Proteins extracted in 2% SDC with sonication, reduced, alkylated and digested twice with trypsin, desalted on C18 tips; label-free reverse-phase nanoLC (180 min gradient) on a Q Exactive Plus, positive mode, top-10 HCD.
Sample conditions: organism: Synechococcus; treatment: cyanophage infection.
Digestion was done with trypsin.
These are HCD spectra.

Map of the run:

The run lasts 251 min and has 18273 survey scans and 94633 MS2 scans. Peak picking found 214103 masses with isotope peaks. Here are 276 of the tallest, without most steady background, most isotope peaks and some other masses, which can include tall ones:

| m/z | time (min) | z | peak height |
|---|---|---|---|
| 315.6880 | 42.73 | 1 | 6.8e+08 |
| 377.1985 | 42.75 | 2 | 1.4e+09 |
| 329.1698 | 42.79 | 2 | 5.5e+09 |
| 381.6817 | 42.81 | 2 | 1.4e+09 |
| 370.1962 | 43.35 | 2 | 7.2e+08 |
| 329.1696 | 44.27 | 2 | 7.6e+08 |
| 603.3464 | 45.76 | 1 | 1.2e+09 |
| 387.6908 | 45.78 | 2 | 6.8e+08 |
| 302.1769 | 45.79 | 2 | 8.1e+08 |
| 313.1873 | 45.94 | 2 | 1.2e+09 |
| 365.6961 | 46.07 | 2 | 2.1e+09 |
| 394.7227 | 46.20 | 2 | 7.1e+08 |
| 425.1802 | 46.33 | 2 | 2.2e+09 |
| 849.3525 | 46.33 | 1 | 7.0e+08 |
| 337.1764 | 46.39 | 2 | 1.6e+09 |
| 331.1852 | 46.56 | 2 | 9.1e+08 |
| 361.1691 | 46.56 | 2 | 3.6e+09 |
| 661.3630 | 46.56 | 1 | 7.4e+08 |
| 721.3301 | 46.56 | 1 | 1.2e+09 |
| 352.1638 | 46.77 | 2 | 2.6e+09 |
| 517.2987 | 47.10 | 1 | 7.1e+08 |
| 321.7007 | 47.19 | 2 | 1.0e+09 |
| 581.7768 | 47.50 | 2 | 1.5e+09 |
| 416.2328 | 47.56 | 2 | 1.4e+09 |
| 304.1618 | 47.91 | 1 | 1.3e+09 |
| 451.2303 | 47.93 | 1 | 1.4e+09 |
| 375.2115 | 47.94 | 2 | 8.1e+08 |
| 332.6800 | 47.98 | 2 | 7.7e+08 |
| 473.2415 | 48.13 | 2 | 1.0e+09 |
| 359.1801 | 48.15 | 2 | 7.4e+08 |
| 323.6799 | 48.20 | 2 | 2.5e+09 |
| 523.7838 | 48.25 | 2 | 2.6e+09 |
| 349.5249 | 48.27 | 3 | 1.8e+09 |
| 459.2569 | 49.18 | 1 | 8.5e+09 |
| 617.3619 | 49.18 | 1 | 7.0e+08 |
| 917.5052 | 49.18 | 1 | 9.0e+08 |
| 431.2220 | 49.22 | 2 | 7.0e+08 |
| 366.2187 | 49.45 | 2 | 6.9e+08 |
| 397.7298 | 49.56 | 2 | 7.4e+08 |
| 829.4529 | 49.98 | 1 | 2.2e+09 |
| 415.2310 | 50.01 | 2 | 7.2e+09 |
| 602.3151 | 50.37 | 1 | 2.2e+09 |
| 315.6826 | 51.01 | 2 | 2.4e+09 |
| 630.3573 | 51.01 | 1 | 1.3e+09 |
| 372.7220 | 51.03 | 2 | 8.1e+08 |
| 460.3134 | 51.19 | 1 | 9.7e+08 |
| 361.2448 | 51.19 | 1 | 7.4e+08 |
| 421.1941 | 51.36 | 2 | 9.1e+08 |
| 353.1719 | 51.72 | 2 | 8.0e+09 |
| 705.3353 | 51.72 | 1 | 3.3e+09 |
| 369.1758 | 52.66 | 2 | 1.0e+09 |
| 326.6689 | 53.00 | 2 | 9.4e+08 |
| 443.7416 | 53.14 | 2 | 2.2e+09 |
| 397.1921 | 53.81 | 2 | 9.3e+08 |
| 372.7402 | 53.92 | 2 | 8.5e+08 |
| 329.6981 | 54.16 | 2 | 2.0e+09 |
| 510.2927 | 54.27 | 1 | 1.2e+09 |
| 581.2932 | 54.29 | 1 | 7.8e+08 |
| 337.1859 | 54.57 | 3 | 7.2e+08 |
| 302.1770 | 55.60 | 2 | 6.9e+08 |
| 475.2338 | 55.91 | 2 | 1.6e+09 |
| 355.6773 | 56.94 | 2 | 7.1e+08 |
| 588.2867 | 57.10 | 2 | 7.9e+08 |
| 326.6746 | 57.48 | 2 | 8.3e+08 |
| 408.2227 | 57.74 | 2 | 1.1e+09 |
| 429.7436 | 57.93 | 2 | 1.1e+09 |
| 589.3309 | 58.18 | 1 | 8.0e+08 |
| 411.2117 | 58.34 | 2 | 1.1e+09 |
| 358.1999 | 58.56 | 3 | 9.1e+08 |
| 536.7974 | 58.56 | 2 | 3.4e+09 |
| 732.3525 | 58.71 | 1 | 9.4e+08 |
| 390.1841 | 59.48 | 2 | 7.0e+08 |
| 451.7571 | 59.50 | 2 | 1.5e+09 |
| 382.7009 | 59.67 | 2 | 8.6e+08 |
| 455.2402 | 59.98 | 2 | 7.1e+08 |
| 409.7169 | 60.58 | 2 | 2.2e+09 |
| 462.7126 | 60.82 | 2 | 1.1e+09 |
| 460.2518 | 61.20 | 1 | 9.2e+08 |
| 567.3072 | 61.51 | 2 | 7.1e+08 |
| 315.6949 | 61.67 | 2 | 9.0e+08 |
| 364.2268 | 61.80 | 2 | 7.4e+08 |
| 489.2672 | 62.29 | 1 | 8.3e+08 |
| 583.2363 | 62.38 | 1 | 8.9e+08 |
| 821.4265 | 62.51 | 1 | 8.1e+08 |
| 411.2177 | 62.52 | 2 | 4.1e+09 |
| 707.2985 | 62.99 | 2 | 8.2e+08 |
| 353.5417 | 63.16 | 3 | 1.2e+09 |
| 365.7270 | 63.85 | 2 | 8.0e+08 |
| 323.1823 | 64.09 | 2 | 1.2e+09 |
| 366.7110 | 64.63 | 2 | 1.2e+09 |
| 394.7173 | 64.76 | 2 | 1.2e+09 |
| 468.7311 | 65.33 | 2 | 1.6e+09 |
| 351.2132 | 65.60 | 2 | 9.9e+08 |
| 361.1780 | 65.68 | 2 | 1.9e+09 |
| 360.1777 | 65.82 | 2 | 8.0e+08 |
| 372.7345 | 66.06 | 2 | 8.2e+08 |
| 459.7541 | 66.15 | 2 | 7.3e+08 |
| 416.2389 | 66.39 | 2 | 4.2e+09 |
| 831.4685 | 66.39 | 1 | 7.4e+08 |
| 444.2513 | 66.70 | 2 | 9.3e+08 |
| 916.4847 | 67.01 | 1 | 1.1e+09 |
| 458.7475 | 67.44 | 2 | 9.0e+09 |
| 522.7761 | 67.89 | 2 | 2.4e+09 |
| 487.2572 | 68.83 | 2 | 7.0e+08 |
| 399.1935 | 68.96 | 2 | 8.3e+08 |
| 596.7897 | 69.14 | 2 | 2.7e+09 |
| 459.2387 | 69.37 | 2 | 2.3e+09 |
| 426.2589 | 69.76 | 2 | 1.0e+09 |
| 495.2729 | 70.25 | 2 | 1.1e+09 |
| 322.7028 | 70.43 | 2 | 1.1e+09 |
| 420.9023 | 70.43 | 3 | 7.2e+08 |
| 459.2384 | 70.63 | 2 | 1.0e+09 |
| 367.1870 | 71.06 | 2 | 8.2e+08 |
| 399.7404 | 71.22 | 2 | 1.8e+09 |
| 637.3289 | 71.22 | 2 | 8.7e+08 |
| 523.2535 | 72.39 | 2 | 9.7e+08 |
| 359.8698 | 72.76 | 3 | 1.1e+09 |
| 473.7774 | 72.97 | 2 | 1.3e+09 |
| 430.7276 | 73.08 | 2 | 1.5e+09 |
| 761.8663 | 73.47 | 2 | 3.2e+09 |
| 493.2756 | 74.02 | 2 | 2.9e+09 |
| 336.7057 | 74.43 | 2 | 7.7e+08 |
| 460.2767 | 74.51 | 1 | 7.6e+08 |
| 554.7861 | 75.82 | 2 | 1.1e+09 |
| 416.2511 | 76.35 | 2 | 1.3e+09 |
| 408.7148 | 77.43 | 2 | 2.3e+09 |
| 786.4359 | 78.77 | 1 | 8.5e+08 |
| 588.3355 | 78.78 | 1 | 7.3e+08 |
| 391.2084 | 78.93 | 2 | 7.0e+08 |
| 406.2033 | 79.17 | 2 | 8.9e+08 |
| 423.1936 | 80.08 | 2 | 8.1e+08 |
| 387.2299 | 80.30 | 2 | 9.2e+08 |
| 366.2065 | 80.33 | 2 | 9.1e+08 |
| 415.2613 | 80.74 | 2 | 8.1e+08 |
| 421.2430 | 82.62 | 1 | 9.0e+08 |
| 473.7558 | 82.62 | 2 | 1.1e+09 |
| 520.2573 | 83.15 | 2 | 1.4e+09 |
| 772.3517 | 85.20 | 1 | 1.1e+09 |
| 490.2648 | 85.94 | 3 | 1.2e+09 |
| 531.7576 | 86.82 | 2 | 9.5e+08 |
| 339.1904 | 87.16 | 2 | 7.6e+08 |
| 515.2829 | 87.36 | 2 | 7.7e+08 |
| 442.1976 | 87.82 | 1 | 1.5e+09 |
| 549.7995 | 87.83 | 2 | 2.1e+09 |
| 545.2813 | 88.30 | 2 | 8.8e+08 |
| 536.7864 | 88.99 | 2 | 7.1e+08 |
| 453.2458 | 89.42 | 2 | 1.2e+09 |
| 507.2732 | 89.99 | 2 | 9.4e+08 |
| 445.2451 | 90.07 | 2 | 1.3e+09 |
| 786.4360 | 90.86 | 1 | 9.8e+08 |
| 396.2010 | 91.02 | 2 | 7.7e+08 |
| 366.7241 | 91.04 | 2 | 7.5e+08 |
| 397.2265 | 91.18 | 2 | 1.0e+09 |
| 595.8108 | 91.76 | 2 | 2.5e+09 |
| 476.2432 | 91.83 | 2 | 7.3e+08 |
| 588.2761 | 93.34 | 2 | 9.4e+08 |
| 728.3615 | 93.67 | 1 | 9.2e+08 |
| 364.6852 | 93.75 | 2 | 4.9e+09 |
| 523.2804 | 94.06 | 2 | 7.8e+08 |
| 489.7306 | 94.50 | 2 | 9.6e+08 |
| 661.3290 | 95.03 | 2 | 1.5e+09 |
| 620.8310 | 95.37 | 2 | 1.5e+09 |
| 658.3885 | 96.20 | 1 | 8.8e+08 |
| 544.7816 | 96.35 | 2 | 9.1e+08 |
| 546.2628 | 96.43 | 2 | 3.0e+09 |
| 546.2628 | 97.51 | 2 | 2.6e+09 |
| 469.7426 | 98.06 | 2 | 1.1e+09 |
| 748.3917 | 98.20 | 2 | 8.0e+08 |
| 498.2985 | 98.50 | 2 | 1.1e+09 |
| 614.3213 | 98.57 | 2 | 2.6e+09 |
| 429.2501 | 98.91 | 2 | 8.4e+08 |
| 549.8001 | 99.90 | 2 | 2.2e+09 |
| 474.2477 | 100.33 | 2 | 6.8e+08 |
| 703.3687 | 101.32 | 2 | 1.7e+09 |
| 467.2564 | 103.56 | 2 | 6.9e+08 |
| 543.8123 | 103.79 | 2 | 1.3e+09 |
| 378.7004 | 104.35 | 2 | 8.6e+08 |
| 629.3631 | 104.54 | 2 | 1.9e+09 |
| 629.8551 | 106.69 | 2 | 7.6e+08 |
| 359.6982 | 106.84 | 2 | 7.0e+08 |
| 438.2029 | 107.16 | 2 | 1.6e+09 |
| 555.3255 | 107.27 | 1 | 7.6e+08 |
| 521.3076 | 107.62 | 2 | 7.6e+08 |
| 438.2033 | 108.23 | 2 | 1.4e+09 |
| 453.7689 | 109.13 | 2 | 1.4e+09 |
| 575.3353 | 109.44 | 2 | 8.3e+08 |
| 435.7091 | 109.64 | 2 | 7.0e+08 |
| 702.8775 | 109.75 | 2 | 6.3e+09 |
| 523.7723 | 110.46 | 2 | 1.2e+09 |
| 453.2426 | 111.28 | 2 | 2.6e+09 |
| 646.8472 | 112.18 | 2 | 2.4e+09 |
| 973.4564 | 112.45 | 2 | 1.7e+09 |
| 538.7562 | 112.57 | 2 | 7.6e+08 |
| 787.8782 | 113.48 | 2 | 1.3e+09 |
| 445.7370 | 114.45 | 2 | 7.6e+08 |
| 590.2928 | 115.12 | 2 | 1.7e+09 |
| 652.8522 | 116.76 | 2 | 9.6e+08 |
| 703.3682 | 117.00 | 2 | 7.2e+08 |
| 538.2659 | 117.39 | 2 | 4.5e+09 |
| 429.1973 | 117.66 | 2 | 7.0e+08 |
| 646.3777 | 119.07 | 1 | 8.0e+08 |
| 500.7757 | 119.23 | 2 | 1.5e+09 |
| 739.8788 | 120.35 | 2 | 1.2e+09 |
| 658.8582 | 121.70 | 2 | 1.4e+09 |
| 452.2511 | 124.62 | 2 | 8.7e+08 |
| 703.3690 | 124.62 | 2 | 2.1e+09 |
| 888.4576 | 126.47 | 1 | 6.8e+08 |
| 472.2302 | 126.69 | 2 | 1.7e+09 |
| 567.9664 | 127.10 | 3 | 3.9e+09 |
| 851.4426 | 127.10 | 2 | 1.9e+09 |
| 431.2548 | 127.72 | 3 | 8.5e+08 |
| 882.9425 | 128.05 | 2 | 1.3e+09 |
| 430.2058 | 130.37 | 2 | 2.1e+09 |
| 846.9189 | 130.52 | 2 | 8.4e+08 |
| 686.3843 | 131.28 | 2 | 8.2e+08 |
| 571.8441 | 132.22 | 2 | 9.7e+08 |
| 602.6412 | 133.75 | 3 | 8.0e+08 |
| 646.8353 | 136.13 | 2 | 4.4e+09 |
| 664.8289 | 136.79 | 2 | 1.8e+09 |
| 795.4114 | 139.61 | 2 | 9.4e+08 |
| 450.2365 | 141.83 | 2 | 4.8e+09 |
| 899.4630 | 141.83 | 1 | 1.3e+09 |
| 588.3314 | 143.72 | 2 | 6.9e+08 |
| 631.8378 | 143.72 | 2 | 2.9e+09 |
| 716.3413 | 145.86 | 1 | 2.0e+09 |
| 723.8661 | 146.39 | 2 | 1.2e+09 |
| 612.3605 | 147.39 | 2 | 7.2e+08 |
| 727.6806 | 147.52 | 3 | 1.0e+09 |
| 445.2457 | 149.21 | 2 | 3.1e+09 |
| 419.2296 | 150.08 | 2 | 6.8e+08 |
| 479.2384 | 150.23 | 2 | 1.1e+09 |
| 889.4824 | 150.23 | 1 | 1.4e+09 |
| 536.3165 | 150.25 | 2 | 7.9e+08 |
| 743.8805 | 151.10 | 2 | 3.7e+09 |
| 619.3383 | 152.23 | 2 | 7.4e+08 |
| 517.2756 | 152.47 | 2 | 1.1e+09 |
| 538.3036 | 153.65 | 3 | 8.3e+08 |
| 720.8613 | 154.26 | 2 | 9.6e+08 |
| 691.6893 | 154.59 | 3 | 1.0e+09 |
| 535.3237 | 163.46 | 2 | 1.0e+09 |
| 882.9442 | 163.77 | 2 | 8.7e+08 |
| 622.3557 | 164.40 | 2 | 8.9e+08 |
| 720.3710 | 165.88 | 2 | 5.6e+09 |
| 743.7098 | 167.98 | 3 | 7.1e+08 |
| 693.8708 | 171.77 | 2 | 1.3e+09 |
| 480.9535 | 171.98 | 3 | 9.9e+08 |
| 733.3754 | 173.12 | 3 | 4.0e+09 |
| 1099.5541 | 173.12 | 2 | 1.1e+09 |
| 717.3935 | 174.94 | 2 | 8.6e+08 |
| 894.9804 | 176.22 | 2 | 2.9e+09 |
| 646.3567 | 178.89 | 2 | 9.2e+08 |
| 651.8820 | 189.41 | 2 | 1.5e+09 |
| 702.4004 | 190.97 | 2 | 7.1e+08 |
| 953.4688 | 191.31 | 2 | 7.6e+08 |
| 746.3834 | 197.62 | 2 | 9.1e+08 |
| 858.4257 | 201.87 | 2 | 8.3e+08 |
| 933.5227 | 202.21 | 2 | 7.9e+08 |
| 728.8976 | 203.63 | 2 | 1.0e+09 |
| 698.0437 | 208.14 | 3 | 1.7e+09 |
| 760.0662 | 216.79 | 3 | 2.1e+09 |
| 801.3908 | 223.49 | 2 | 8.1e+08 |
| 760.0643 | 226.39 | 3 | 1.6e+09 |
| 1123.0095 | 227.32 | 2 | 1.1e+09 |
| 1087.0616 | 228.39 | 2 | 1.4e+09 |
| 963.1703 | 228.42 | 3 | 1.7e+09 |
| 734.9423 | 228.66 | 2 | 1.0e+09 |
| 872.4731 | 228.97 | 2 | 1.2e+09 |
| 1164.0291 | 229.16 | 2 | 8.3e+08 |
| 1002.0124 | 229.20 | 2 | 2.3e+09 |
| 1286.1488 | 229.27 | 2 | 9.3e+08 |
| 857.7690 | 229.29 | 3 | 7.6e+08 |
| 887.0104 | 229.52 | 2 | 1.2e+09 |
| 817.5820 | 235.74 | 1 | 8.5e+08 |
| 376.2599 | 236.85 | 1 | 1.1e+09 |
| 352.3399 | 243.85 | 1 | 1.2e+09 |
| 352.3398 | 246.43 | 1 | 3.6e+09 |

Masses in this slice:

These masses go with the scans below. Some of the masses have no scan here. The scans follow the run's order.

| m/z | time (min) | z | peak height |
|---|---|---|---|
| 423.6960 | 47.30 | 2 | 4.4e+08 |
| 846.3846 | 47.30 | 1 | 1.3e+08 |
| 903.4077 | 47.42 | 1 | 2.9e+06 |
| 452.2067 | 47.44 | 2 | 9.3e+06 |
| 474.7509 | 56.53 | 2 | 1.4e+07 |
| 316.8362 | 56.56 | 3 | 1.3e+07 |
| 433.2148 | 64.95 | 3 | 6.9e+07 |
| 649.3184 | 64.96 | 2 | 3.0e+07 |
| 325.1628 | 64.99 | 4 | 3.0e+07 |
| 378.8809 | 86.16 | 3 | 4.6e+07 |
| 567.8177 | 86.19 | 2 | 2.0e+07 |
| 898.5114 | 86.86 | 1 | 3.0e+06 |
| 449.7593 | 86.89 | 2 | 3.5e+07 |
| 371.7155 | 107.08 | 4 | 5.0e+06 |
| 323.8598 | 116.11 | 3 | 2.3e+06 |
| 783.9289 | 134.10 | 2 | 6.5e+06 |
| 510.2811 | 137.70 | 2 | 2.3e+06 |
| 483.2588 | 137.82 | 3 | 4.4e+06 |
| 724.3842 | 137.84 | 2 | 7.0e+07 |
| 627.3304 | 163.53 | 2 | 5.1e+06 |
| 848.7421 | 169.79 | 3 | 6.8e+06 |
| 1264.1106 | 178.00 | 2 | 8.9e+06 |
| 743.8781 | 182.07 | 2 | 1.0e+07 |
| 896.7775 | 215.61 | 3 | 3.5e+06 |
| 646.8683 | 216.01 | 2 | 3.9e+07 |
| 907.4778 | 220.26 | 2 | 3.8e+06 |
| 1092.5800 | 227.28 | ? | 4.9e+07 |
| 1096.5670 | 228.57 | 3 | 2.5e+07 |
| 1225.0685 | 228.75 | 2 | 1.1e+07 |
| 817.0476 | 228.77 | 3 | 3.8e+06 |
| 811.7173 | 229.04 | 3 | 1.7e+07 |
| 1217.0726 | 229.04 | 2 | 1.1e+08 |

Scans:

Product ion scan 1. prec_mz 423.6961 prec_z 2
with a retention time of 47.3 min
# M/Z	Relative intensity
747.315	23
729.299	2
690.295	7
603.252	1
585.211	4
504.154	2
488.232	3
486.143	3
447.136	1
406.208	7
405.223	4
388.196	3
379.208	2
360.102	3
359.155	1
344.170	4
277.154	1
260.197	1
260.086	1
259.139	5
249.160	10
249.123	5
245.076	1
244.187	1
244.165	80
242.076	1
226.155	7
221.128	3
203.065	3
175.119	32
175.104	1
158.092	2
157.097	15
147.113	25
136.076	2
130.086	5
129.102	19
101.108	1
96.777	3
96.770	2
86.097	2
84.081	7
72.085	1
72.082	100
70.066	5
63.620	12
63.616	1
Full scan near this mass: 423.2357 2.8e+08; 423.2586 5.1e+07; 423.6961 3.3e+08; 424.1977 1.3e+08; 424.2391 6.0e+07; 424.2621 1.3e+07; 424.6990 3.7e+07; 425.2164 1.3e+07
Sequences that fit:
1. VGSDEDPK - 99%
Fragment assignments: imm(V) (72.082); y2 (244.165); y1 (147.113); y7 (747.315); a2 (129.102); b2 (157.097); y6 (690.295); y2-H2O (226.155); imm(K-NH3) (84.081); y1-NH3 (130.086); imm(P) (70.066); b6-H2O (585.211); y4 (488.232); internal-DED (360.102); internal-SD (203.065); y7-H2O (729.299); imm(K) (101.108); internal-DE (245.076); b4 (359.155); internal-GSD (260.086); internal-SDED (447.136); internal-GSD-H2O (242.076)

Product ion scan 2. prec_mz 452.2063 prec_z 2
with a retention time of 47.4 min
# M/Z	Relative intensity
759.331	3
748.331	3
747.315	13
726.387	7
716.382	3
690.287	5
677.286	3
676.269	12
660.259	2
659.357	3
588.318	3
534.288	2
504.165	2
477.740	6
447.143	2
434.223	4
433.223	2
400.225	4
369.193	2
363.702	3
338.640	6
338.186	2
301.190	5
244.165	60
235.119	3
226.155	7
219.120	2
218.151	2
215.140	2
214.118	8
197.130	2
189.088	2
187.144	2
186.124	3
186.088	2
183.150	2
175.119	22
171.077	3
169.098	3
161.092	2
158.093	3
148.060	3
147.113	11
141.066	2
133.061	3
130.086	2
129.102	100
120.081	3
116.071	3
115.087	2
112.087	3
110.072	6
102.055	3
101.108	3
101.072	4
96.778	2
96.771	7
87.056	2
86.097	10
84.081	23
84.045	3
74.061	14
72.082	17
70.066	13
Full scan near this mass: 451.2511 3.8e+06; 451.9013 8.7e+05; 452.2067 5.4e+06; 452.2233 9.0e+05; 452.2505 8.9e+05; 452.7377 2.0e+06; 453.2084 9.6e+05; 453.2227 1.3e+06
Relative to scan 1, this peptide measures about 57.02 Da heavier. Recurring here: that scan's y1, y2, y6 and y7. Moved by the same mass: scan 1's b2 to 214.118.
Sequences that fit:
1. [Carbamidomethyl]-VGSDEDPK - 90%
Fragment assignments: a1 (129.102); y2 (244.165); imm(K-NH3) (84.081); imm(V) (72.082); imm(P) (70.066); y7 (747.315); y1 (147.113); b2 (214.118); y2-H2O (226.155); y6 (690.287); imm(K) (101.108); a2 (186.124); imm(E-H2O) (84.045); imm(E) (102.055); y1-NH3 (130.086)

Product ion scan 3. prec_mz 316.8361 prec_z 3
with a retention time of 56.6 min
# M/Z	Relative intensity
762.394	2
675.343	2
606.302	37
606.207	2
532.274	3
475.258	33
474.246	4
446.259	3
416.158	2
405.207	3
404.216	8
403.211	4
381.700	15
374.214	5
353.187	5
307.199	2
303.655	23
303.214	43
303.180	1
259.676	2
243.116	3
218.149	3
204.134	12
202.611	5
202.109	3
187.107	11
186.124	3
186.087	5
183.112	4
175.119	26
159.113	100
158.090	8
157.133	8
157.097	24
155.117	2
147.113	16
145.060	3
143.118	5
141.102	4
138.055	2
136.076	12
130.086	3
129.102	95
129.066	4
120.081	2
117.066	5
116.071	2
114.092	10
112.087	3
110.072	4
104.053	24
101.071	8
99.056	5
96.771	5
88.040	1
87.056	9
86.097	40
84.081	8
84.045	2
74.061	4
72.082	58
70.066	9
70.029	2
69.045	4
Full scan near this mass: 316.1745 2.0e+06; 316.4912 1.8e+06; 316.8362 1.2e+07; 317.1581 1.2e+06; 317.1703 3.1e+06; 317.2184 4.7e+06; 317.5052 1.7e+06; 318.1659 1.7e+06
Sequences that fit:
1. SVGVMGDKR - 99%
Fragment assignments: a2 (159.113); internal-VG-CO (129.102); imm(V) (72.082); y2 (303.214); y5 (606.302); y4 (475.258); y1 (175.119); internal-VG (157.097); imm(M) (104.053); y5^2 (303.655); y7^2 (381.700); b2 (187.107); imm(K-NH3) (84.081); y1-NH3 (158.090); y6^2 (353.187); imm(R-NH3) (112.087); y7 (762.394); imm(D) (88.040)

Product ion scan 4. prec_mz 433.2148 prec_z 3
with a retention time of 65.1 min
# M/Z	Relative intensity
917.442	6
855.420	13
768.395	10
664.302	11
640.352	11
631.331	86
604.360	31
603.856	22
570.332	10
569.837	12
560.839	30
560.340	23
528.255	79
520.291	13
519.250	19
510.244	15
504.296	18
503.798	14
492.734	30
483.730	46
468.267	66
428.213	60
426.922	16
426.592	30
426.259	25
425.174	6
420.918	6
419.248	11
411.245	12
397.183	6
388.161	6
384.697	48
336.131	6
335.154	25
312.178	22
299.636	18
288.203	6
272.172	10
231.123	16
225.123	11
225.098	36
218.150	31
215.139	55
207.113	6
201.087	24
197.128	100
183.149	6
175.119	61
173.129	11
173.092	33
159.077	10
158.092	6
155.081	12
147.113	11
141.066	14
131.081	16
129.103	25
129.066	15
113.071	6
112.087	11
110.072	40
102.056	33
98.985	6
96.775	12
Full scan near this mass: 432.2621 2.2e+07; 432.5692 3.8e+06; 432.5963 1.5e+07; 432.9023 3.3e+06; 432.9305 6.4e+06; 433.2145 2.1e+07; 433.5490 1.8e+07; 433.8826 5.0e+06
Sequences that fit:
1. ELAESHYGVHR - 99%
Fragment assignments: y5 (631.331); y9^2 (528.255); y4 (468.267); y1 (175.119); y7^2 (428.213); a2 (215.139); y6^2 (384.697); y8-H2O^2 (483.730); imm(H) (110.072); internal-SH (225.098); internal-AE-CO (173.092); a1 (102.056); y8^2 (492.734); internal-AE (201.087); y2 (312.178); y9-H2O^2 (519.250); y7 (855.420); y3 (411.245); b2-H2O (225.123); imm(R-NH3) (112.087); y6 (768.395); internal-AESH (425.174); internal-SHY (388.161); y1-NH3 (158.092)

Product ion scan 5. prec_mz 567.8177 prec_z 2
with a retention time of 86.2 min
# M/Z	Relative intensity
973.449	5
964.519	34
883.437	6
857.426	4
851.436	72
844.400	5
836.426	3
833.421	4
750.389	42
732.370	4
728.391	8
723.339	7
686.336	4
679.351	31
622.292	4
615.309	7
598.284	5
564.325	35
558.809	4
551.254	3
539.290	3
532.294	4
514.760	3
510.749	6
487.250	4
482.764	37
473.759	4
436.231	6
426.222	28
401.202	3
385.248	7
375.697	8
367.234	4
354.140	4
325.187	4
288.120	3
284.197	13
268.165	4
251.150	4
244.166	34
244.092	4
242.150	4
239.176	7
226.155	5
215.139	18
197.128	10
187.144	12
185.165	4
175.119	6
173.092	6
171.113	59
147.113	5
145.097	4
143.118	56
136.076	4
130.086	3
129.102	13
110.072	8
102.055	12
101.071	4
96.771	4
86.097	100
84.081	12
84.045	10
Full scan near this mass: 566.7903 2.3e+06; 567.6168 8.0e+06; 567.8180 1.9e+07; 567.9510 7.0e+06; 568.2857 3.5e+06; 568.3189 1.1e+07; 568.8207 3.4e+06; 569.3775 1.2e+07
Sequences that fit:
1. AVITADGGFRK - 99%
Fragment assignments: imm(L/I) (86.097); y8 (851.436); b2 (171.113); a2 (143.118); y7 (750.389); y9^2 (482.764); y5 (564.325); y9 (964.519); y6 (679.351); y8^2 (426.222); internal-IT (215.139); b3 (284.197); y1-H2O (129.102); internal-IT-CO (187.144); imm(K-NH3) (84.081); internal-IT-H2O (197.128); y7^2 (375.697); b4 (385.248); internal-TA (173.092); y1 (147.113); b4-H2O (367.234); parent-H2O^2 (558.809); y10^2 (532.294); internal-TA-CO (145.097); y9-H2O^2 (473.759); y8-H2O (833.421); internal-ADG (244.092); internal-TAD (288.120); internal-ITAD (401.202); y1-NH3 (130.086)

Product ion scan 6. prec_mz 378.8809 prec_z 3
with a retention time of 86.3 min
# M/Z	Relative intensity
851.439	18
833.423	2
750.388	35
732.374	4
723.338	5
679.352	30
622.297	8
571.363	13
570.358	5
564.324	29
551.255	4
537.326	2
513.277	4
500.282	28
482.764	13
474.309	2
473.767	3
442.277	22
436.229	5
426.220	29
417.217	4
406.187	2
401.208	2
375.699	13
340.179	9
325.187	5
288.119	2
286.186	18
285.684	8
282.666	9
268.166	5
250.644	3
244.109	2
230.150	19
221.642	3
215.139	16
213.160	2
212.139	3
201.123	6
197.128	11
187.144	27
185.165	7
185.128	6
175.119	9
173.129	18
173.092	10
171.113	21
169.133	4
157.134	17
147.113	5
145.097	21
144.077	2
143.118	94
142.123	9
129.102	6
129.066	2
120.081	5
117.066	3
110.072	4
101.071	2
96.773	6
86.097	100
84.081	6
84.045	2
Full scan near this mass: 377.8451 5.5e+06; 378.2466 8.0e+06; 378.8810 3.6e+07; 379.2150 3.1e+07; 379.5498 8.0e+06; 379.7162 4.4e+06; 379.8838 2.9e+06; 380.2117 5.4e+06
The same neutral mass as scan 5, in a different charge state and at about the same time. Recurring here: scan 5's y1, y5, y6, y7, y7^2, y8, y8^2 and y9^2.
Sequences that fit:
1. AVITADGGFRK - 99%
Fragment assignments: imm(L/I) (86.097); a2 (143.118); y7 (750.388); y6 (679.352); y5 (564.324); y8^2 (426.220); internal-IT-CO (187.144); internal-TA-CO (145.097); b2 (171.113); y8 (851.439); y2-NH3 (286.186); internal-IT (215.139); y9^2 (482.764); y7^2 (375.699); internal-IT-H2O (197.128); internal-TA (173.092); y6^2 (340.179); y5^2 (282.666); internal-VI-CO (185.165); imm(K-NH3) (84.081); y1-H2O (129.102); y1 (147.113); imm(F) (120.081); y8-H2O^2 (417.217); y7-H2O (732.374); internal-TAD (288.119); y8-H2O (833.423); internal-VI (213.160)

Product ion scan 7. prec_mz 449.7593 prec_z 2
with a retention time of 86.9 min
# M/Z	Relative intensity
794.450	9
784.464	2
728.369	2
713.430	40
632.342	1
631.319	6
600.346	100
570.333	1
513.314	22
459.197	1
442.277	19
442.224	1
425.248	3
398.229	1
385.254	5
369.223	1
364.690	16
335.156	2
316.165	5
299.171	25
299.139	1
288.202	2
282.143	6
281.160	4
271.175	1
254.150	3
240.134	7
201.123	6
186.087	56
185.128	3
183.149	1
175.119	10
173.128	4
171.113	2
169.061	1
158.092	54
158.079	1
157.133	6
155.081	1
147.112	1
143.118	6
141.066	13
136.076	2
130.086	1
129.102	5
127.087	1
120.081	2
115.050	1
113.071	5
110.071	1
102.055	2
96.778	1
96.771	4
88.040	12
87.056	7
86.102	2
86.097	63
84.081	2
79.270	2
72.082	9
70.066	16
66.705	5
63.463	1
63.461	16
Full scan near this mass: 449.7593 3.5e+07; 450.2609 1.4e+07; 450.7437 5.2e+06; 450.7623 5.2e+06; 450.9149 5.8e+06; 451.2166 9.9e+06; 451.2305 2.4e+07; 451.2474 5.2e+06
Sequences that fit:
1. NAISAGPIR - 99%
Fragment assignments: y6 (600.346); imm(L/I) (86.097); b2 (186.087); a2 (158.092); y7 (713.430); b3 (299.171); y5 (513.314); y4 (442.277); imm(P) (70.066); y1 (175.119); a1 (87.056); internal-AI-CO (157.133); b3-NH3 (282.143); internal-IS (201.123); y3 (385.254); internal-IS-CO (173.128); b3-H2O (281.160); internal-AI (185.128); y4-NH3 (425.248); y8 (784.464); y2 (288.202); internal-GP-CO (127.087); a3 (271.175); internal-GP (155.081); b2-NH3 (169.061)

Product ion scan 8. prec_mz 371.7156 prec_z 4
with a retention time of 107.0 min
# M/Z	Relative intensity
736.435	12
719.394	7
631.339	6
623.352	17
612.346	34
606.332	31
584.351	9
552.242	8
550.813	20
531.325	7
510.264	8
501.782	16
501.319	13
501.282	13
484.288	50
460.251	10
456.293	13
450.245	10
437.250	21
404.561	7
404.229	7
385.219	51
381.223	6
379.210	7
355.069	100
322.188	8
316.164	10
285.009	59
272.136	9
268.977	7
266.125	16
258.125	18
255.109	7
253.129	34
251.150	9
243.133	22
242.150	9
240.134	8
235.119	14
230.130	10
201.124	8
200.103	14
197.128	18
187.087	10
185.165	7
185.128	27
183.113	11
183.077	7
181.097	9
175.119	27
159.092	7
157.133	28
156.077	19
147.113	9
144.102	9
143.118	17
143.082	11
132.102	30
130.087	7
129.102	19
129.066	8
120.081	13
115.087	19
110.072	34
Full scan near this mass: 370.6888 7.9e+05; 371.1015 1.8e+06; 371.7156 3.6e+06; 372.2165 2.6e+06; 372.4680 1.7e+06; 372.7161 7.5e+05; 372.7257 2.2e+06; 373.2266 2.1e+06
Sequences that fit:
1. LAAQVGAHLLEKPH - 99%
Fragment assignments: imm(H) (110.072); y2 (253.129); a2 (157.133); b2 (185.128); y7^2 (437.250); y10^2 (550.813); y1 (156.077); y5 (623.352); y9^2 iso1 (501.782); internal-GAH (266.125); y2-H2O (235.119); y9^2 (501.282); y6 (736.435); internal-AHL (322.188); y4 (510.264); internal-GAHL (379.210); y3 (381.223)

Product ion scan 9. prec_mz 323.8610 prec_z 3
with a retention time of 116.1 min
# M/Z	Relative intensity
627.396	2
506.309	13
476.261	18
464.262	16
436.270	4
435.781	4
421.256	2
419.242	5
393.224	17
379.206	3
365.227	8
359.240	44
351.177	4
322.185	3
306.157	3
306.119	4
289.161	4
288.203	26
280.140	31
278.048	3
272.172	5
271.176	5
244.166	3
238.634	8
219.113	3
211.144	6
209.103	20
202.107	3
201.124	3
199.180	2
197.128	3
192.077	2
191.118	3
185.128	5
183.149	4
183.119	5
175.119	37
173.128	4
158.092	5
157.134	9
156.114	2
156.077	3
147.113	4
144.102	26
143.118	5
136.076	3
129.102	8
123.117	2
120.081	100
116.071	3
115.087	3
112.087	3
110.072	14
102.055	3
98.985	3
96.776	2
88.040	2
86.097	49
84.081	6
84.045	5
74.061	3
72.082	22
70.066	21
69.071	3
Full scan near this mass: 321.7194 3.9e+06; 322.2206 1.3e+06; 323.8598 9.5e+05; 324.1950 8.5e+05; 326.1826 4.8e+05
Sequences that fit:
1. AHAIAFALR - 99%
Fragment assignments: imm(F) (120.081); imm(L/I) (86.097); y3 (359.240); y1 (175.119); b3 (280.140); y2 (288.203); b2 (209.103); b4 (393.224); b5 (464.262); imm(H) (110.072); y4 (506.309); internal-AI-CO (157.134); a4 (365.227); y1-NH3 (158.092); y2-NH3 (271.176); internal-AI (185.128); a5 (436.270); internal-AF-CO (191.118); internal-AF (219.113); imm(R-NH3) (112.087); internal-HAI (322.185)

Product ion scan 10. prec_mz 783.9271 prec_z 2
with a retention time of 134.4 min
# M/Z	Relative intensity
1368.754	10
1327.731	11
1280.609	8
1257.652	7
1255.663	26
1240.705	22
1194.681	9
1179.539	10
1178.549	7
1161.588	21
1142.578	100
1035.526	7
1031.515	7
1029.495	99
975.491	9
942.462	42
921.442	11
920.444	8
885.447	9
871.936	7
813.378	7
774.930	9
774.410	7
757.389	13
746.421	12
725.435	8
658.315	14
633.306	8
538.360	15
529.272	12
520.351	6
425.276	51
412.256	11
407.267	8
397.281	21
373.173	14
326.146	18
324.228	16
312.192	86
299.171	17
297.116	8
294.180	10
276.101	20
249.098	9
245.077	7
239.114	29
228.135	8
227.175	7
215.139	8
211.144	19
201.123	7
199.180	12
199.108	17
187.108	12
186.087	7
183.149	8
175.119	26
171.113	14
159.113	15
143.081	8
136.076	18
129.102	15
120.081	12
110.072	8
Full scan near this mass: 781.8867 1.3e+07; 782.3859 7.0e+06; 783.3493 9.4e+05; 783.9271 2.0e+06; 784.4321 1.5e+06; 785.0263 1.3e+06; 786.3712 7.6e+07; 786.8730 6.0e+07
Sequences that fit:
1. TPLIISGQVERPQE - 99%
Fragment assignments: y10 (1142.578); y9 (1029.495); b3 (312.192); b4 (425.276); y8 (942.462); y11 (1255.663); a4 (397.281); internal-PL (211.144); b2 (199.108); internal-PLI (324.228); b5 (538.360); y5 (658.315); a2 (171.113); y3 (373.173); y6 (757.389); y4 (529.272); internal-LI-CO (199.180); y12 (1368.754); b3-H2O (294.180); b11 (1194.681); y7 (885.447); parent-H2O^2 (774.930); internal-QV (228.135); internal-PL-CO (183.149); b4-H2O (407.267); internal-GQ (186.087); internal-LI (227.175); internal-IS (201.123); b5-H2O (520.351)

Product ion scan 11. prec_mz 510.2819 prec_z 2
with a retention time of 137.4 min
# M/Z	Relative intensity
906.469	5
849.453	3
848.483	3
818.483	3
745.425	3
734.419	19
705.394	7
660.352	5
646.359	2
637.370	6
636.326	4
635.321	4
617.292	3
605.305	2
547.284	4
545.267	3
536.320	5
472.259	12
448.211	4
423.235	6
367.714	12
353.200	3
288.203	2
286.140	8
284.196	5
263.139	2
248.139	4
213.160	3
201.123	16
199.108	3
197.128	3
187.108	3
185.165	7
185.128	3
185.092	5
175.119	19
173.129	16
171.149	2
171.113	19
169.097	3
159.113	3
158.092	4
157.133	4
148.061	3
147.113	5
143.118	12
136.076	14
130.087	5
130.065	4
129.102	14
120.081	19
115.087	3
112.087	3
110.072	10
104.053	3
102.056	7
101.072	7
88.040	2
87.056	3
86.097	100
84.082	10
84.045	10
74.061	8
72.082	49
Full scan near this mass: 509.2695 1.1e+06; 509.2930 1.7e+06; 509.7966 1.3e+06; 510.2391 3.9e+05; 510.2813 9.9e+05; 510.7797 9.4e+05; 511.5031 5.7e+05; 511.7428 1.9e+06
Sequences that fit:
1. LGDPTLFTR - 99%
Fragment assignments: imm(L/I) (86.097); imm(F) (120.081); y6 (734.419); b2 (171.113); y1 (175.119); y6^2 (367.714); a2 (143.118); imm(T) (74.061); b3 (286.140); y5 (637.370); y3 (423.235); y8 (906.469); y4 (536.320); y1-NH3 (158.092); internal-PT (199.108); y7 (849.453); imm(R-NH3) (112.087); imm(D) (88.040)

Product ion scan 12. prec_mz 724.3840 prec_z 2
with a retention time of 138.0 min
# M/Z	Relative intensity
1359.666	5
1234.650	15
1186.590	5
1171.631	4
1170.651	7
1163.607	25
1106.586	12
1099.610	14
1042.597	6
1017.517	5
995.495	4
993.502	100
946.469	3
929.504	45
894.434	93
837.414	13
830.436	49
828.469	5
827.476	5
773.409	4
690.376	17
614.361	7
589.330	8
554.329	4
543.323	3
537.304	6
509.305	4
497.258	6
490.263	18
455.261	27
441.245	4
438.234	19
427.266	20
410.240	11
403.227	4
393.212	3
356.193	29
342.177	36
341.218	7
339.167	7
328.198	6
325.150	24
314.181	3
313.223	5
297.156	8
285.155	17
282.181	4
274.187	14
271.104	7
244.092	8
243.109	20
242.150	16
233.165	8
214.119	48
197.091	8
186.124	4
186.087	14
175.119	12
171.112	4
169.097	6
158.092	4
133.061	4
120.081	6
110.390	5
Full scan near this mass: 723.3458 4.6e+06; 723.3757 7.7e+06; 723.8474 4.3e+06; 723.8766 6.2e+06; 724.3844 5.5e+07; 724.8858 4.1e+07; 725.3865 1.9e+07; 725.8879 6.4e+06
Sequences that fit:
1. VNAGIVGM[Oxidation]TVSEVR - 98%
Fragment assignments: y9 (993.502); y8 (894.434); y8-CH4SO (830.436); b2 (214.119); y9-CH4SO (929.504); b4 (342.177); internal-NAGI (356.193); b5 (455.261); y11 (1163.607); b4-NH3 (325.150); internal-NAG (243.109); a5 (427.266); b5-NH3 (438.234); y4 (490.263); y6 (690.376); b3 (285.155); internal-AGI (242.150); y12 (1234.650); internal-NA (186.087); y2 (274.187); y11-CH4SO (1099.610); y7 (837.414); y10 (1106.586); y1 (175.119); y5 (589.330); b2-NH3 (197.091); y12-CH4SO (1170.651); internal-AGIV (341.218); b6-NH3 (537.304); y9^2 (497.258); b6 (554.329); y3 (403.227); a2 (186.124); y7-CH4SO (773.409); y1-NH3 (158.092); internal-GI (171.112); a4 (314.181)

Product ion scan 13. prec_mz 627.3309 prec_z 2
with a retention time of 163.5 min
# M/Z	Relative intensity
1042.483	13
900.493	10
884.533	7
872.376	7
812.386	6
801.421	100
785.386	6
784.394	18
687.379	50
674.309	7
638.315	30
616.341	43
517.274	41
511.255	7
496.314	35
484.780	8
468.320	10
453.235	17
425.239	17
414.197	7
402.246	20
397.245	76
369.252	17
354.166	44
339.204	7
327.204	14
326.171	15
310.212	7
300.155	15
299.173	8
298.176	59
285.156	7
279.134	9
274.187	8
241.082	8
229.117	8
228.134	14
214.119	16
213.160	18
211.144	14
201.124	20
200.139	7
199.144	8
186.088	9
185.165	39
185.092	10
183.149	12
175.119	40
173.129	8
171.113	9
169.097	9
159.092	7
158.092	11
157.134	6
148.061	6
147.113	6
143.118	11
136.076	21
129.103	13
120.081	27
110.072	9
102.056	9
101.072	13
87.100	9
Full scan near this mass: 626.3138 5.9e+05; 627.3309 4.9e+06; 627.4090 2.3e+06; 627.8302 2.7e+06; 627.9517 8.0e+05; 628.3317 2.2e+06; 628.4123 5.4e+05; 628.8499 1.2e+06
Sequences that fit:
1. [Gln->pyro-Glu]-QELVNAVDQVR - 99%
Fragment assignments: y7 (801.421); y6 (687.379); b3 (354.166); y5 (616.341); y4 (517.274); y1 (175.119); b6 (638.315); y3 (402.246); y7-NH3 (784.394); a4 (425.239); b4 (453.235); a3 (326.171); internal-LVN (327.204); imm(Q) (101.072); y1-NH3 (158.092); y8 (900.493); imm(E) (102.056); y2 (274.187); b2 (241.082); internal-VNA (285.156); internal-AVDQ (414.197)

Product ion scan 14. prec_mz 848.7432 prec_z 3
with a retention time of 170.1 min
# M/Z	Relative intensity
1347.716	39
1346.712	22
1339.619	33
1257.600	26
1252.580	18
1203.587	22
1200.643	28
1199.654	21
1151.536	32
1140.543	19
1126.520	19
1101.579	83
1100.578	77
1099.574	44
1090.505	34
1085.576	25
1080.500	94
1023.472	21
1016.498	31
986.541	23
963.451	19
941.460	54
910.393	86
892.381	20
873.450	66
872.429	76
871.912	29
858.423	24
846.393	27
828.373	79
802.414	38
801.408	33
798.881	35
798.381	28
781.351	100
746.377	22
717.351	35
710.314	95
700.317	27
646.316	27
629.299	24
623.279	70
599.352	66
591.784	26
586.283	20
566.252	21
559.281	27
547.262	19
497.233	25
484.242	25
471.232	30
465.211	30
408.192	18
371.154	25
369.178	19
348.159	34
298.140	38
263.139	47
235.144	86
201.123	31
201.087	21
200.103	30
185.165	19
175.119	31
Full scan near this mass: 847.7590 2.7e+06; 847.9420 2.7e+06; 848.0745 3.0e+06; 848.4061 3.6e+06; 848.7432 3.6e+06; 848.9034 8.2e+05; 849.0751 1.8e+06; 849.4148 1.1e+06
Sequences that fit:
1. VYPAADLSEQ[Deamidated]ISTAGKEASGTGNM[Oxidation]K at M+2 - 85%
Fragment assignments: y8 (781.351); y7 (710.314); y9 (910.393); a2 (235.144); b17-H2O^2 (872.429); y6 (623.279); b2 (263.139); y16^2 (798.881); y8-CH4SO (717.351); y4 (465.211); y6-CH4SO (559.281); y9-CH4SO (846.393); y7-CH4SO (646.316); b12-H2O (1257.600); y5 (566.252); y9-H2O (892.381); y23^2 (1140.543); y19^2 (963.451); y3 (408.192)

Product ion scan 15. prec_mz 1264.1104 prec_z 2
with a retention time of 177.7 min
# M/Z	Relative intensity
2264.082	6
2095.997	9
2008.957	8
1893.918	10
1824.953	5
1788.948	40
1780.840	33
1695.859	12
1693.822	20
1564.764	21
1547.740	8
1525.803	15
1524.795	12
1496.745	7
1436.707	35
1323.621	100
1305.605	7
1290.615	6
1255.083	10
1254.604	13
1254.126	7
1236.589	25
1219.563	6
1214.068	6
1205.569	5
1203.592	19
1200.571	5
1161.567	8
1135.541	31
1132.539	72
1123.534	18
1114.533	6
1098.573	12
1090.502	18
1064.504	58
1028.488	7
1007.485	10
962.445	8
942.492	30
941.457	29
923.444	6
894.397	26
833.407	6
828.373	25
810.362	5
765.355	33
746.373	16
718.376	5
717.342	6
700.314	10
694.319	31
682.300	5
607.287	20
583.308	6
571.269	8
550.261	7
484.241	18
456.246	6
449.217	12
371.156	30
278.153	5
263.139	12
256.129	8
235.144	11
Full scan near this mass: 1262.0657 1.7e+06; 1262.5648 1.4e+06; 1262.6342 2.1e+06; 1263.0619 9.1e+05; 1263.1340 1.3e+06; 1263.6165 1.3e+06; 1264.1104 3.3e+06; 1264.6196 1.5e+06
Sequences that fit:
1. VYPAADLSEQ[Deamidated]ISTAGKEASGTGNMK at M+1 - 90%
Fragment assignments: y23^2 (1132.539); y8 (765.355); y7 (694.319); y9 (894.397); y6 (607.287); y23-H2O^2 (1123.534); parent-H2O^2 (1254.604); y4 (449.217); b2 (263.139); a2 (235.144); parent-NH3^2 (1255.083); y21 (2095.997); y5 (550.261); y23 (2264.082); y24^2 (1214.068); y2 (278.153)

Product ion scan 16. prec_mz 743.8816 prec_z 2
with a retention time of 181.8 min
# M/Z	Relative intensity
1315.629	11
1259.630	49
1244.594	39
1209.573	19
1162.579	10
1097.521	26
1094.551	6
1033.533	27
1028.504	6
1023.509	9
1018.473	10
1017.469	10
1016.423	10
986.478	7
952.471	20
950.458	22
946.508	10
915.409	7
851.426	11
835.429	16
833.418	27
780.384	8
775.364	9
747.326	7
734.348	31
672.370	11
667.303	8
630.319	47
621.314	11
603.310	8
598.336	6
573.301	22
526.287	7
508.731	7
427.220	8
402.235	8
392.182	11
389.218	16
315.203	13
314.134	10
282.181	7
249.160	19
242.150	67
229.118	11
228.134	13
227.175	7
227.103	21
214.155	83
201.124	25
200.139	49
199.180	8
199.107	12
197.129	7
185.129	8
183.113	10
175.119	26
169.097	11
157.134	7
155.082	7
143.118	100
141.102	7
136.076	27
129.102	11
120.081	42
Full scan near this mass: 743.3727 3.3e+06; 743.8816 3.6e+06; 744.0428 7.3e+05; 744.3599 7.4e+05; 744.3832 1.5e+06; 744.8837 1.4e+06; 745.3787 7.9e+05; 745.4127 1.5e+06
Sequences that fit:
1. NLPESLVMEEVAR - 99%
Fragment assignments: a2 (200.139); y11 (1259.630); y11^2 (630.319); y6 (734.348); y7 (833.418); y9 (1033.533); y1 (175.119); b2 (228.134); y11-H2O^2 (621.314); internal-PES (314.134); y10 (1162.579); y8 (946.508); internal-LPES (427.220); y5 (603.310); internal-PESLV (526.287)

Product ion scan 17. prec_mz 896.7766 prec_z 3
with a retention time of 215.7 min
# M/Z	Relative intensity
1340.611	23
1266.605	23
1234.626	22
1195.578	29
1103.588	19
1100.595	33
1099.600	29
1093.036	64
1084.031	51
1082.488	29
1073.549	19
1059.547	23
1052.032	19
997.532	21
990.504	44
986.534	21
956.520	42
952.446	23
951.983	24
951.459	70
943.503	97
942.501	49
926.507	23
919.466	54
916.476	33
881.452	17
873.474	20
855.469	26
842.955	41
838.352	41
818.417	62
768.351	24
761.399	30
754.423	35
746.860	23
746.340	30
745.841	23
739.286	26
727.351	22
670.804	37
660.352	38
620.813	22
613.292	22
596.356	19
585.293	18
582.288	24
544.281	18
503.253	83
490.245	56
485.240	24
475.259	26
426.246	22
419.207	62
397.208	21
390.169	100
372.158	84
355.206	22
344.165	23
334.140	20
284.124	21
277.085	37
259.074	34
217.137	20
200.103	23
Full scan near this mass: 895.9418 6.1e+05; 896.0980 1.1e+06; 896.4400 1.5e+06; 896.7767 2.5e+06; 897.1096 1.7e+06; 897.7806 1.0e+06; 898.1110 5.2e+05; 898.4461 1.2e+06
Sequences that fit:
1. EMLLPPDEDAN[Deamidated]IIMLATGTGIAPM[Oxidation]R at M+2 - 85%
Fragment assignments: y3 (419.207); y8 (818.417); y4 (490.245); y9 (919.466); y10 (990.504); y6 (660.352); y8-CH4SO (754.423); y7 (761.399); y9-CH4SO (855.469); y10-CH4SO (926.507); y12 (1234.626); y4-CH4SO (426.246); y3-CH4SO (355.206); y6-CH4SO (596.356); y11 (1103.588); y17^2 (881.452)

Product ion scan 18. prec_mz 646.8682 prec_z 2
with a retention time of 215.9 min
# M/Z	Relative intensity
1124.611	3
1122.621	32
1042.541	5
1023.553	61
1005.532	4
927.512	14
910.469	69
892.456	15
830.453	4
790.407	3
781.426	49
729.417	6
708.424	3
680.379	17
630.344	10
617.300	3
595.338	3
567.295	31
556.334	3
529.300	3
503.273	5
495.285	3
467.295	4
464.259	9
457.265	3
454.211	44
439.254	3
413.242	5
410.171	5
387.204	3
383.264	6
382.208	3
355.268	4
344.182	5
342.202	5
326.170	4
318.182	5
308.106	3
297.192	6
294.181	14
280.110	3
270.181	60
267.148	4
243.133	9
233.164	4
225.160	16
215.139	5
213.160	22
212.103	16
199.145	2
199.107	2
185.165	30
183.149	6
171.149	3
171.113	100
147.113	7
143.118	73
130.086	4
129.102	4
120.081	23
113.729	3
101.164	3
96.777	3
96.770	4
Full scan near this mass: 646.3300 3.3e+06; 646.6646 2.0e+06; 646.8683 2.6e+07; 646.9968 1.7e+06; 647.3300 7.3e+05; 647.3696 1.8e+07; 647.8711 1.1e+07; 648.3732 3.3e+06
Sequences that fit:
1. AVVLETLLC[Carbamidomethyl]FK - 99%
Fragment assignments: b2 (171.113); a2 (143.118); y7 (910.469); y8 (1023.553); b3 (270.181); y6 (781.426); y3 (454.211); y9 (1122.621); y4 (567.295); internal-VL-CO (185.165); imm(F) (120.081); internal-VL (213.160); y5 (680.379); y7-H2O (892.456); y2 (294.181); internal-LE (243.133); y1 (147.113); b4 (383.264); internal-LET (344.182); y8-H2O^2 (503.273); internal-VLE (342.202); internal-TL (215.139); internal-LET-H2O (326.170); y1-H2O (129.102); a4 (355.268); y1-NH3 (130.086); internal-LETL (457.265); internal-VV-CO (171.149); b6-H2O (595.338); internal-C[Carbamidomethyl]F (308.106); internal-LLC[Carbamidomethyl] (387.204); b7-H2O (708.424); internal-C[Carbamidomethyl]F-CO (280.110); y6-H2O^2 (382.208); internal-VV (199.145)

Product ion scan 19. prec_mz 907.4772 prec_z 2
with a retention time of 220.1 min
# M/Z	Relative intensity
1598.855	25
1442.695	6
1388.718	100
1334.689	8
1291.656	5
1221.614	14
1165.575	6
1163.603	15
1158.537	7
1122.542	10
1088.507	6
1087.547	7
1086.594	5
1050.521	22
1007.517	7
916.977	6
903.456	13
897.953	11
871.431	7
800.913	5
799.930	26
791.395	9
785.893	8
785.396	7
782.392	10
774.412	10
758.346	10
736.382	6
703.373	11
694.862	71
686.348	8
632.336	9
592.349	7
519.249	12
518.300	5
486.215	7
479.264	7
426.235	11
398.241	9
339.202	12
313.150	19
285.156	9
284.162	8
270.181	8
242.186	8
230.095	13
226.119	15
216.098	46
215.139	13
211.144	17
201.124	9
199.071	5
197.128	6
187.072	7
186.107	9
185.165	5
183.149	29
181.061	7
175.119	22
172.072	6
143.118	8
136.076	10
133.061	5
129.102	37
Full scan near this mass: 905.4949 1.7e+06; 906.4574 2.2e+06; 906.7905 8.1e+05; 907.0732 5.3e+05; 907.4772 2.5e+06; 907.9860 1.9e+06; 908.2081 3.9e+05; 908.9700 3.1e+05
Sequences that fit:
1. VLEHLVDAVLTFEGDR at M+1 - 90%
Fragment assignments: y1 (175.119); y11 (1221.614); y10 (1122.542); y12 (1334.689); b5 (592.349); y9 (1007.517); b4 (479.264); y13^2 (736.382); a2 (185.165); y14^2 (800.913)

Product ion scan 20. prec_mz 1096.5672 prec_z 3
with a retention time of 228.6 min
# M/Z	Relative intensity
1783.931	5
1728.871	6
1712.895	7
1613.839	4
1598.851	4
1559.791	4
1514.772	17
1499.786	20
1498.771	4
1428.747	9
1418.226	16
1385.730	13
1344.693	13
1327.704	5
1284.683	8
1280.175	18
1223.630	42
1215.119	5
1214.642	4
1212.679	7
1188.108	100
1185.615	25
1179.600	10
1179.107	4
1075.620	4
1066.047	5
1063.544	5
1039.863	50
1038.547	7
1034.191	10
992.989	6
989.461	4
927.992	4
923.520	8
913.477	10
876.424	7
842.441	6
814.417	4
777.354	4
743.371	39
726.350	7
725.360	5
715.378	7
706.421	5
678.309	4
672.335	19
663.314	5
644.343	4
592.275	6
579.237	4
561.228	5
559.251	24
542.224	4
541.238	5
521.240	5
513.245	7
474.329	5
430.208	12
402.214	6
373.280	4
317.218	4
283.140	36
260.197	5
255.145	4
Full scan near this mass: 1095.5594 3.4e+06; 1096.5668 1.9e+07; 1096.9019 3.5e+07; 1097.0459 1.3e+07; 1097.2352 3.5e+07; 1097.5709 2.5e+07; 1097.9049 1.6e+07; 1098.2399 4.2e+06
Sequences that fit:
1. VAPGQFEIAPFFEAANVASDHQQLLM[Oxidation]TVLK - 45%
2. VAPGQFEIAPFFEAANVASDHQQLIM[Oxidation]TVLK - 45%
The I/L forms fit the peaks equally well.
Fragment assignments, assuming the first: y21^2 (1188.108); y28^3 (1039.863); y22^2 (1223.630); internal-PGQ (283.140); internal-PGQFE (559.251); y13 (1499.786); internal-PGQFEI (672.335); y23^2 (1280.175); b28^2 (1514.772); y25^2 (1418.226); y24^2 (1344.693); internal-PGQF (430.208); y21-NH3^2 (1179.600); b9 (913.477); y12 (1428.747); y15 (1712.895); b8 (842.441); internal-PFFEA (592.275); y29^3 (1063.544); internal-PFFEAA (663.314); y22-NH3^2 (1215.119); internal-PFFE (521.240); y19^2 (1066.047); y2 (260.197); y16 (1783.931); y14 (1598.851); y17^2 (927.992); y21-H2O^2 (1179.107); y22-H2O^2 (1214.642)

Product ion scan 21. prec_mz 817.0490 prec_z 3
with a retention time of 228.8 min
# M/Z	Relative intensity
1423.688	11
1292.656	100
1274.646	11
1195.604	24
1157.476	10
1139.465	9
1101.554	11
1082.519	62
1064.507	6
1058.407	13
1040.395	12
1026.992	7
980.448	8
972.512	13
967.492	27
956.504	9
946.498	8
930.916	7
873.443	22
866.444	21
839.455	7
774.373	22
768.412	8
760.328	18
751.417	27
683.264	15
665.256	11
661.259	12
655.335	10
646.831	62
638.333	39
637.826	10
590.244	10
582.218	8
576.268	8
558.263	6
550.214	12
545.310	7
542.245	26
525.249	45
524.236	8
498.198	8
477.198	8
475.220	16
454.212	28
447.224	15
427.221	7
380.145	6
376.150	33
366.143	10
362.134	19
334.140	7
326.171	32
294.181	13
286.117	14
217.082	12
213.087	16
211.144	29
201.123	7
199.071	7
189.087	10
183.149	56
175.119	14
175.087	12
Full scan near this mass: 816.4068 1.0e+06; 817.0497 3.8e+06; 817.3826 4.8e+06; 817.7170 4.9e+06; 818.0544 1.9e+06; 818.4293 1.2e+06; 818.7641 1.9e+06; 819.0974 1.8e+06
Sequences that fit:
1. DTYW[Oxidation]TPDYVPLDTDLLAC[Carbamidomethyl]FK - 90%
Fragment assignments: y11 (1292.656); y9 (1082.519); y11^2 (646.831); internal-PL-CO (183.149); y4 (525.249); y5 (638.333); internal-PDY (376.150); internal-PLD (326.171); internal-PL (211.144); y3 (454.212); y8 (967.492); y6 (751.417); internal-PLDTD (542.245); y10 (1195.604); y7 (866.444); b3-H2O (362.134); internal-PD (213.087); internal-PDYV (475.220); b5 (683.264); y2 (294.181); b8 (1058.407); b2 (217.082); b8-H2O (1040.395); y11-H2O (1274.646); b5-H2O (665.256); b9 (1157.476); y11-H2O^2 (637.826); internal-YW[Oxidation] (366.143); a2 (189.087); b9-H2O (1139.465); internal-TPDY (477.198); b4 (582.218); b2-H2O (199.071); internal-PLDT (427.221); y17-NH3^2 (1026.992); b3 (380.145); y9-H2O (1064.507)

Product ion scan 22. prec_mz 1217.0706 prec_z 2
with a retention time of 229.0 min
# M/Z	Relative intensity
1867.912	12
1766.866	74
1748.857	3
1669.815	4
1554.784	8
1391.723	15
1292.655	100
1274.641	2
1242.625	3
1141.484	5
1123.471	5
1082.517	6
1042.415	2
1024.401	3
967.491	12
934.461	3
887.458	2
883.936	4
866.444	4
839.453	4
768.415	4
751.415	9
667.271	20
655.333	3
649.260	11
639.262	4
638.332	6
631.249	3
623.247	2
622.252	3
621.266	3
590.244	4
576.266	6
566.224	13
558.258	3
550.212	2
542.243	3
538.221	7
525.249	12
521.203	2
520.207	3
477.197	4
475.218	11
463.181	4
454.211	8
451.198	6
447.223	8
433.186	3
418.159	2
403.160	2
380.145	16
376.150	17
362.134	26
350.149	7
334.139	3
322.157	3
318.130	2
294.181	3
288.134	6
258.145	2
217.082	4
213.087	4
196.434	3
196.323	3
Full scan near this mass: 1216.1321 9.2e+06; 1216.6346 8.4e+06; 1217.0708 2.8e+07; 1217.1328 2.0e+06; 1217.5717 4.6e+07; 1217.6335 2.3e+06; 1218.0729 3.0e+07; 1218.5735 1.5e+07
Against scan 21, the neutral mass is about 16.00 Da lighter. Recurring here: scan 21's y3, y4, y5, y6, y7, y8, y9 and y11. Shifted by that mass: that scan's b4 to 566.224, b5 to 667.271, b8 to 1042.415, b9 to 1141.484.
Sequences that fit:
1. DTYWTPDYVPLDTDLLAC[Carbamidomethyl]FK - 99%
Fragment assignments: y11 (1292.655); y15 (1766.866); b3-H2O (362.134); b5 (667.271); internal-PDY (376.150); b3 (380.145); y12 (1391.723); b4 (566.224); y16 (1867.912); y4 (525.249); y8 (967.491); internal-PDYV (475.218); b5-H2O (649.260); y6 (751.415); y13 (1554.784); y3 (454.211); internal-YW (350.149); y5 (638.332); internal-WT (288.134); internal-TYW (451.198); y9 (1082.517); b9-H2O (1123.471); b9 (1141.484); y15^2 (883.936); internal-PD (213.087); internal-TPDY (477.197); b2 (217.082); y14 (1669.815); y7 (866.444); internal-YW-CO (322.157); internal-PLDTD (542.243); b8-H2O (1024.401); internal-PLDTDL (655.333); y2 (294.181); internal-TYW-H2O (433.186); y16^2 (934.461); y15-H2O (1748.857); y11-H2O (1274.641); b8 (1042.415)

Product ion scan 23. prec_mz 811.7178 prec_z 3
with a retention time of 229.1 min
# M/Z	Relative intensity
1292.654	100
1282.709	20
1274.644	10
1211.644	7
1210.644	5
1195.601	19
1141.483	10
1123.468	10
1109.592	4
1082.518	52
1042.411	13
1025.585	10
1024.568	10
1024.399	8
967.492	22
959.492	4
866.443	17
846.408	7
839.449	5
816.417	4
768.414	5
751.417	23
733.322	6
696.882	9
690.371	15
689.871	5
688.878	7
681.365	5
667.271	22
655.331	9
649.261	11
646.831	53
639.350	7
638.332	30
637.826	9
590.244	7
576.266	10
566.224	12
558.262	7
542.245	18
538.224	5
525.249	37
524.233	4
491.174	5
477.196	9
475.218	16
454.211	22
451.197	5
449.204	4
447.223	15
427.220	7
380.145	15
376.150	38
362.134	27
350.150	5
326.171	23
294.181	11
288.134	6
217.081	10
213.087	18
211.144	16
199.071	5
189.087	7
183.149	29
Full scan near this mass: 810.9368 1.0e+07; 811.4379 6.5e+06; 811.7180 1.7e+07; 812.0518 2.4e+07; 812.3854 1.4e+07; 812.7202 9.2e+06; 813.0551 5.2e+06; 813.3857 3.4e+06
Same neutral mass as scan 22, at another charge and at about the same time. Recurring here: scan 22's y3, y4, y5, y6, y7, y8, y9 and y11.
Sequences that fit:
1. DTYWTPDYVPLDTDLLAC[Carbamidomethyl]FK - 99%
Fragment assignments: y11 (1292.654); y11^2 (646.831); y9 (1082.518); internal-PDY (376.150); y4 (525.249); y5 (638.332); internal-PL-CO (183.149); b3-H2O (362.134); internal-PLD (326.171); y6 (751.417); b5 (667.271); y8 (967.492); y3 (454.211); y10 (1195.601); internal-PD (213.087); internal-PLDTD (542.245); y7 (866.443); internal-PDYV (475.218); internal-PL (211.144); b3 (380.145); b8 (1042.411); b4 (566.224); y2 (294.181); b5-H2O (649.261); y11-H2O (1274.644); b2 (217.081); b9 (1141.483); b9-H2O (1123.468); y11-H2O^2 (637.826); internal-TPDY (477.196); internal-PLDTDL (655.331); b8-H2O (1024.399); a2 (189.087); internal-PLDT (427.220); internal-WT (288.134); internal-YW (350.150); b2-H2O (199.071); internal-TYW (451.197)

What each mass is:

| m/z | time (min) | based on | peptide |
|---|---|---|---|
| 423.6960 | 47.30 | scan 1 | VGSDEDPK |
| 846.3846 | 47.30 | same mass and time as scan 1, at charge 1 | VGSDEDPK |
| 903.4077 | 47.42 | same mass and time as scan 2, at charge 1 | [Carbamidomethyl]-VGSDEDPK |
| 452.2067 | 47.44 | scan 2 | [Carbamidomethyl]-VGSDEDPK |
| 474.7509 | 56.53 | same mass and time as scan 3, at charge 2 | SVGVMGDKR |
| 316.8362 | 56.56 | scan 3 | SVGVMGDKR |
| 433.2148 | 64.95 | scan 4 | ELAESHYGVHR |
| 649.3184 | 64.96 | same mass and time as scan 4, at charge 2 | ELAESHYGVHR |
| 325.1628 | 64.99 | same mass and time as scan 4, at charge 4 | ELAESHYGVHR |
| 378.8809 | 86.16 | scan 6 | AVITADGGFRK |
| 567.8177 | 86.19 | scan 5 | AVITADGGFRK |
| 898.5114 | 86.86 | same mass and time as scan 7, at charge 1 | NAISAGPIR |
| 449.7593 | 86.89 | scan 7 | NAISAGPIR |
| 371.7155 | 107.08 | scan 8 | LAAQVGAHLLEKPH |
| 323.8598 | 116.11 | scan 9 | AHAIAFALR |
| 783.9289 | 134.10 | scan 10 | TPLIISGQVERPQE |
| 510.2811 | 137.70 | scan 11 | LGDPTLFTR |
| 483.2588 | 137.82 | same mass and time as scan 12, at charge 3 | VNAGIVGM[Oxidation]TVSEVR |
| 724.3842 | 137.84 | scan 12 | VNAGIVGM[Oxidation]TVSEVR |
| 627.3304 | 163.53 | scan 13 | [Gln->pyro-Glu]-QELVNAVDQVR |
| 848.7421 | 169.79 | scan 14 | VYPAADLSEQ[Deamidated]ISTAGKEASGTGNM[Oxidation]K at M+2 |
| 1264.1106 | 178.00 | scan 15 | VYPAADLSEQ[Deamidated]ISTAGKEASGTGNMK at M+1 |
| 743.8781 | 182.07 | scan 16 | NLPESLVMEEVAR |
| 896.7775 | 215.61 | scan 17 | EMLLPPDEDAN[Deamidated]IIMLATGTGIAPM[Oxidation]R at M+2 |
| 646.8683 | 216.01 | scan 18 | AVVLETLLC[Carbamidomethyl]FK |
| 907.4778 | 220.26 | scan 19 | VLEHLVDAVLTFEGDR at M+1 |
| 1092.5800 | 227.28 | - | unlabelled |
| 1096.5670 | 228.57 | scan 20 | VAPGQFEIAPFFEAANVASDHQQLLM[Oxidation]TVLK (I or L uncertain) |
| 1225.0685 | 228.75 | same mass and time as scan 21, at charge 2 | DTYW[Oxidation]TPDYVPLDTDLLAC[Carbamidomethyl]FK |
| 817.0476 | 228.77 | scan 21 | DTYW[Oxidation]TPDYVPLDTDLLAC[Carbamidomethyl]FK |
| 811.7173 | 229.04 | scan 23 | DTYWTPDYVPLDTDLLAC[Carbamidomethyl]FK |
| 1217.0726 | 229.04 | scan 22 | DTYWTPDYVPLDTDLLAC[Carbamidomethyl]FK |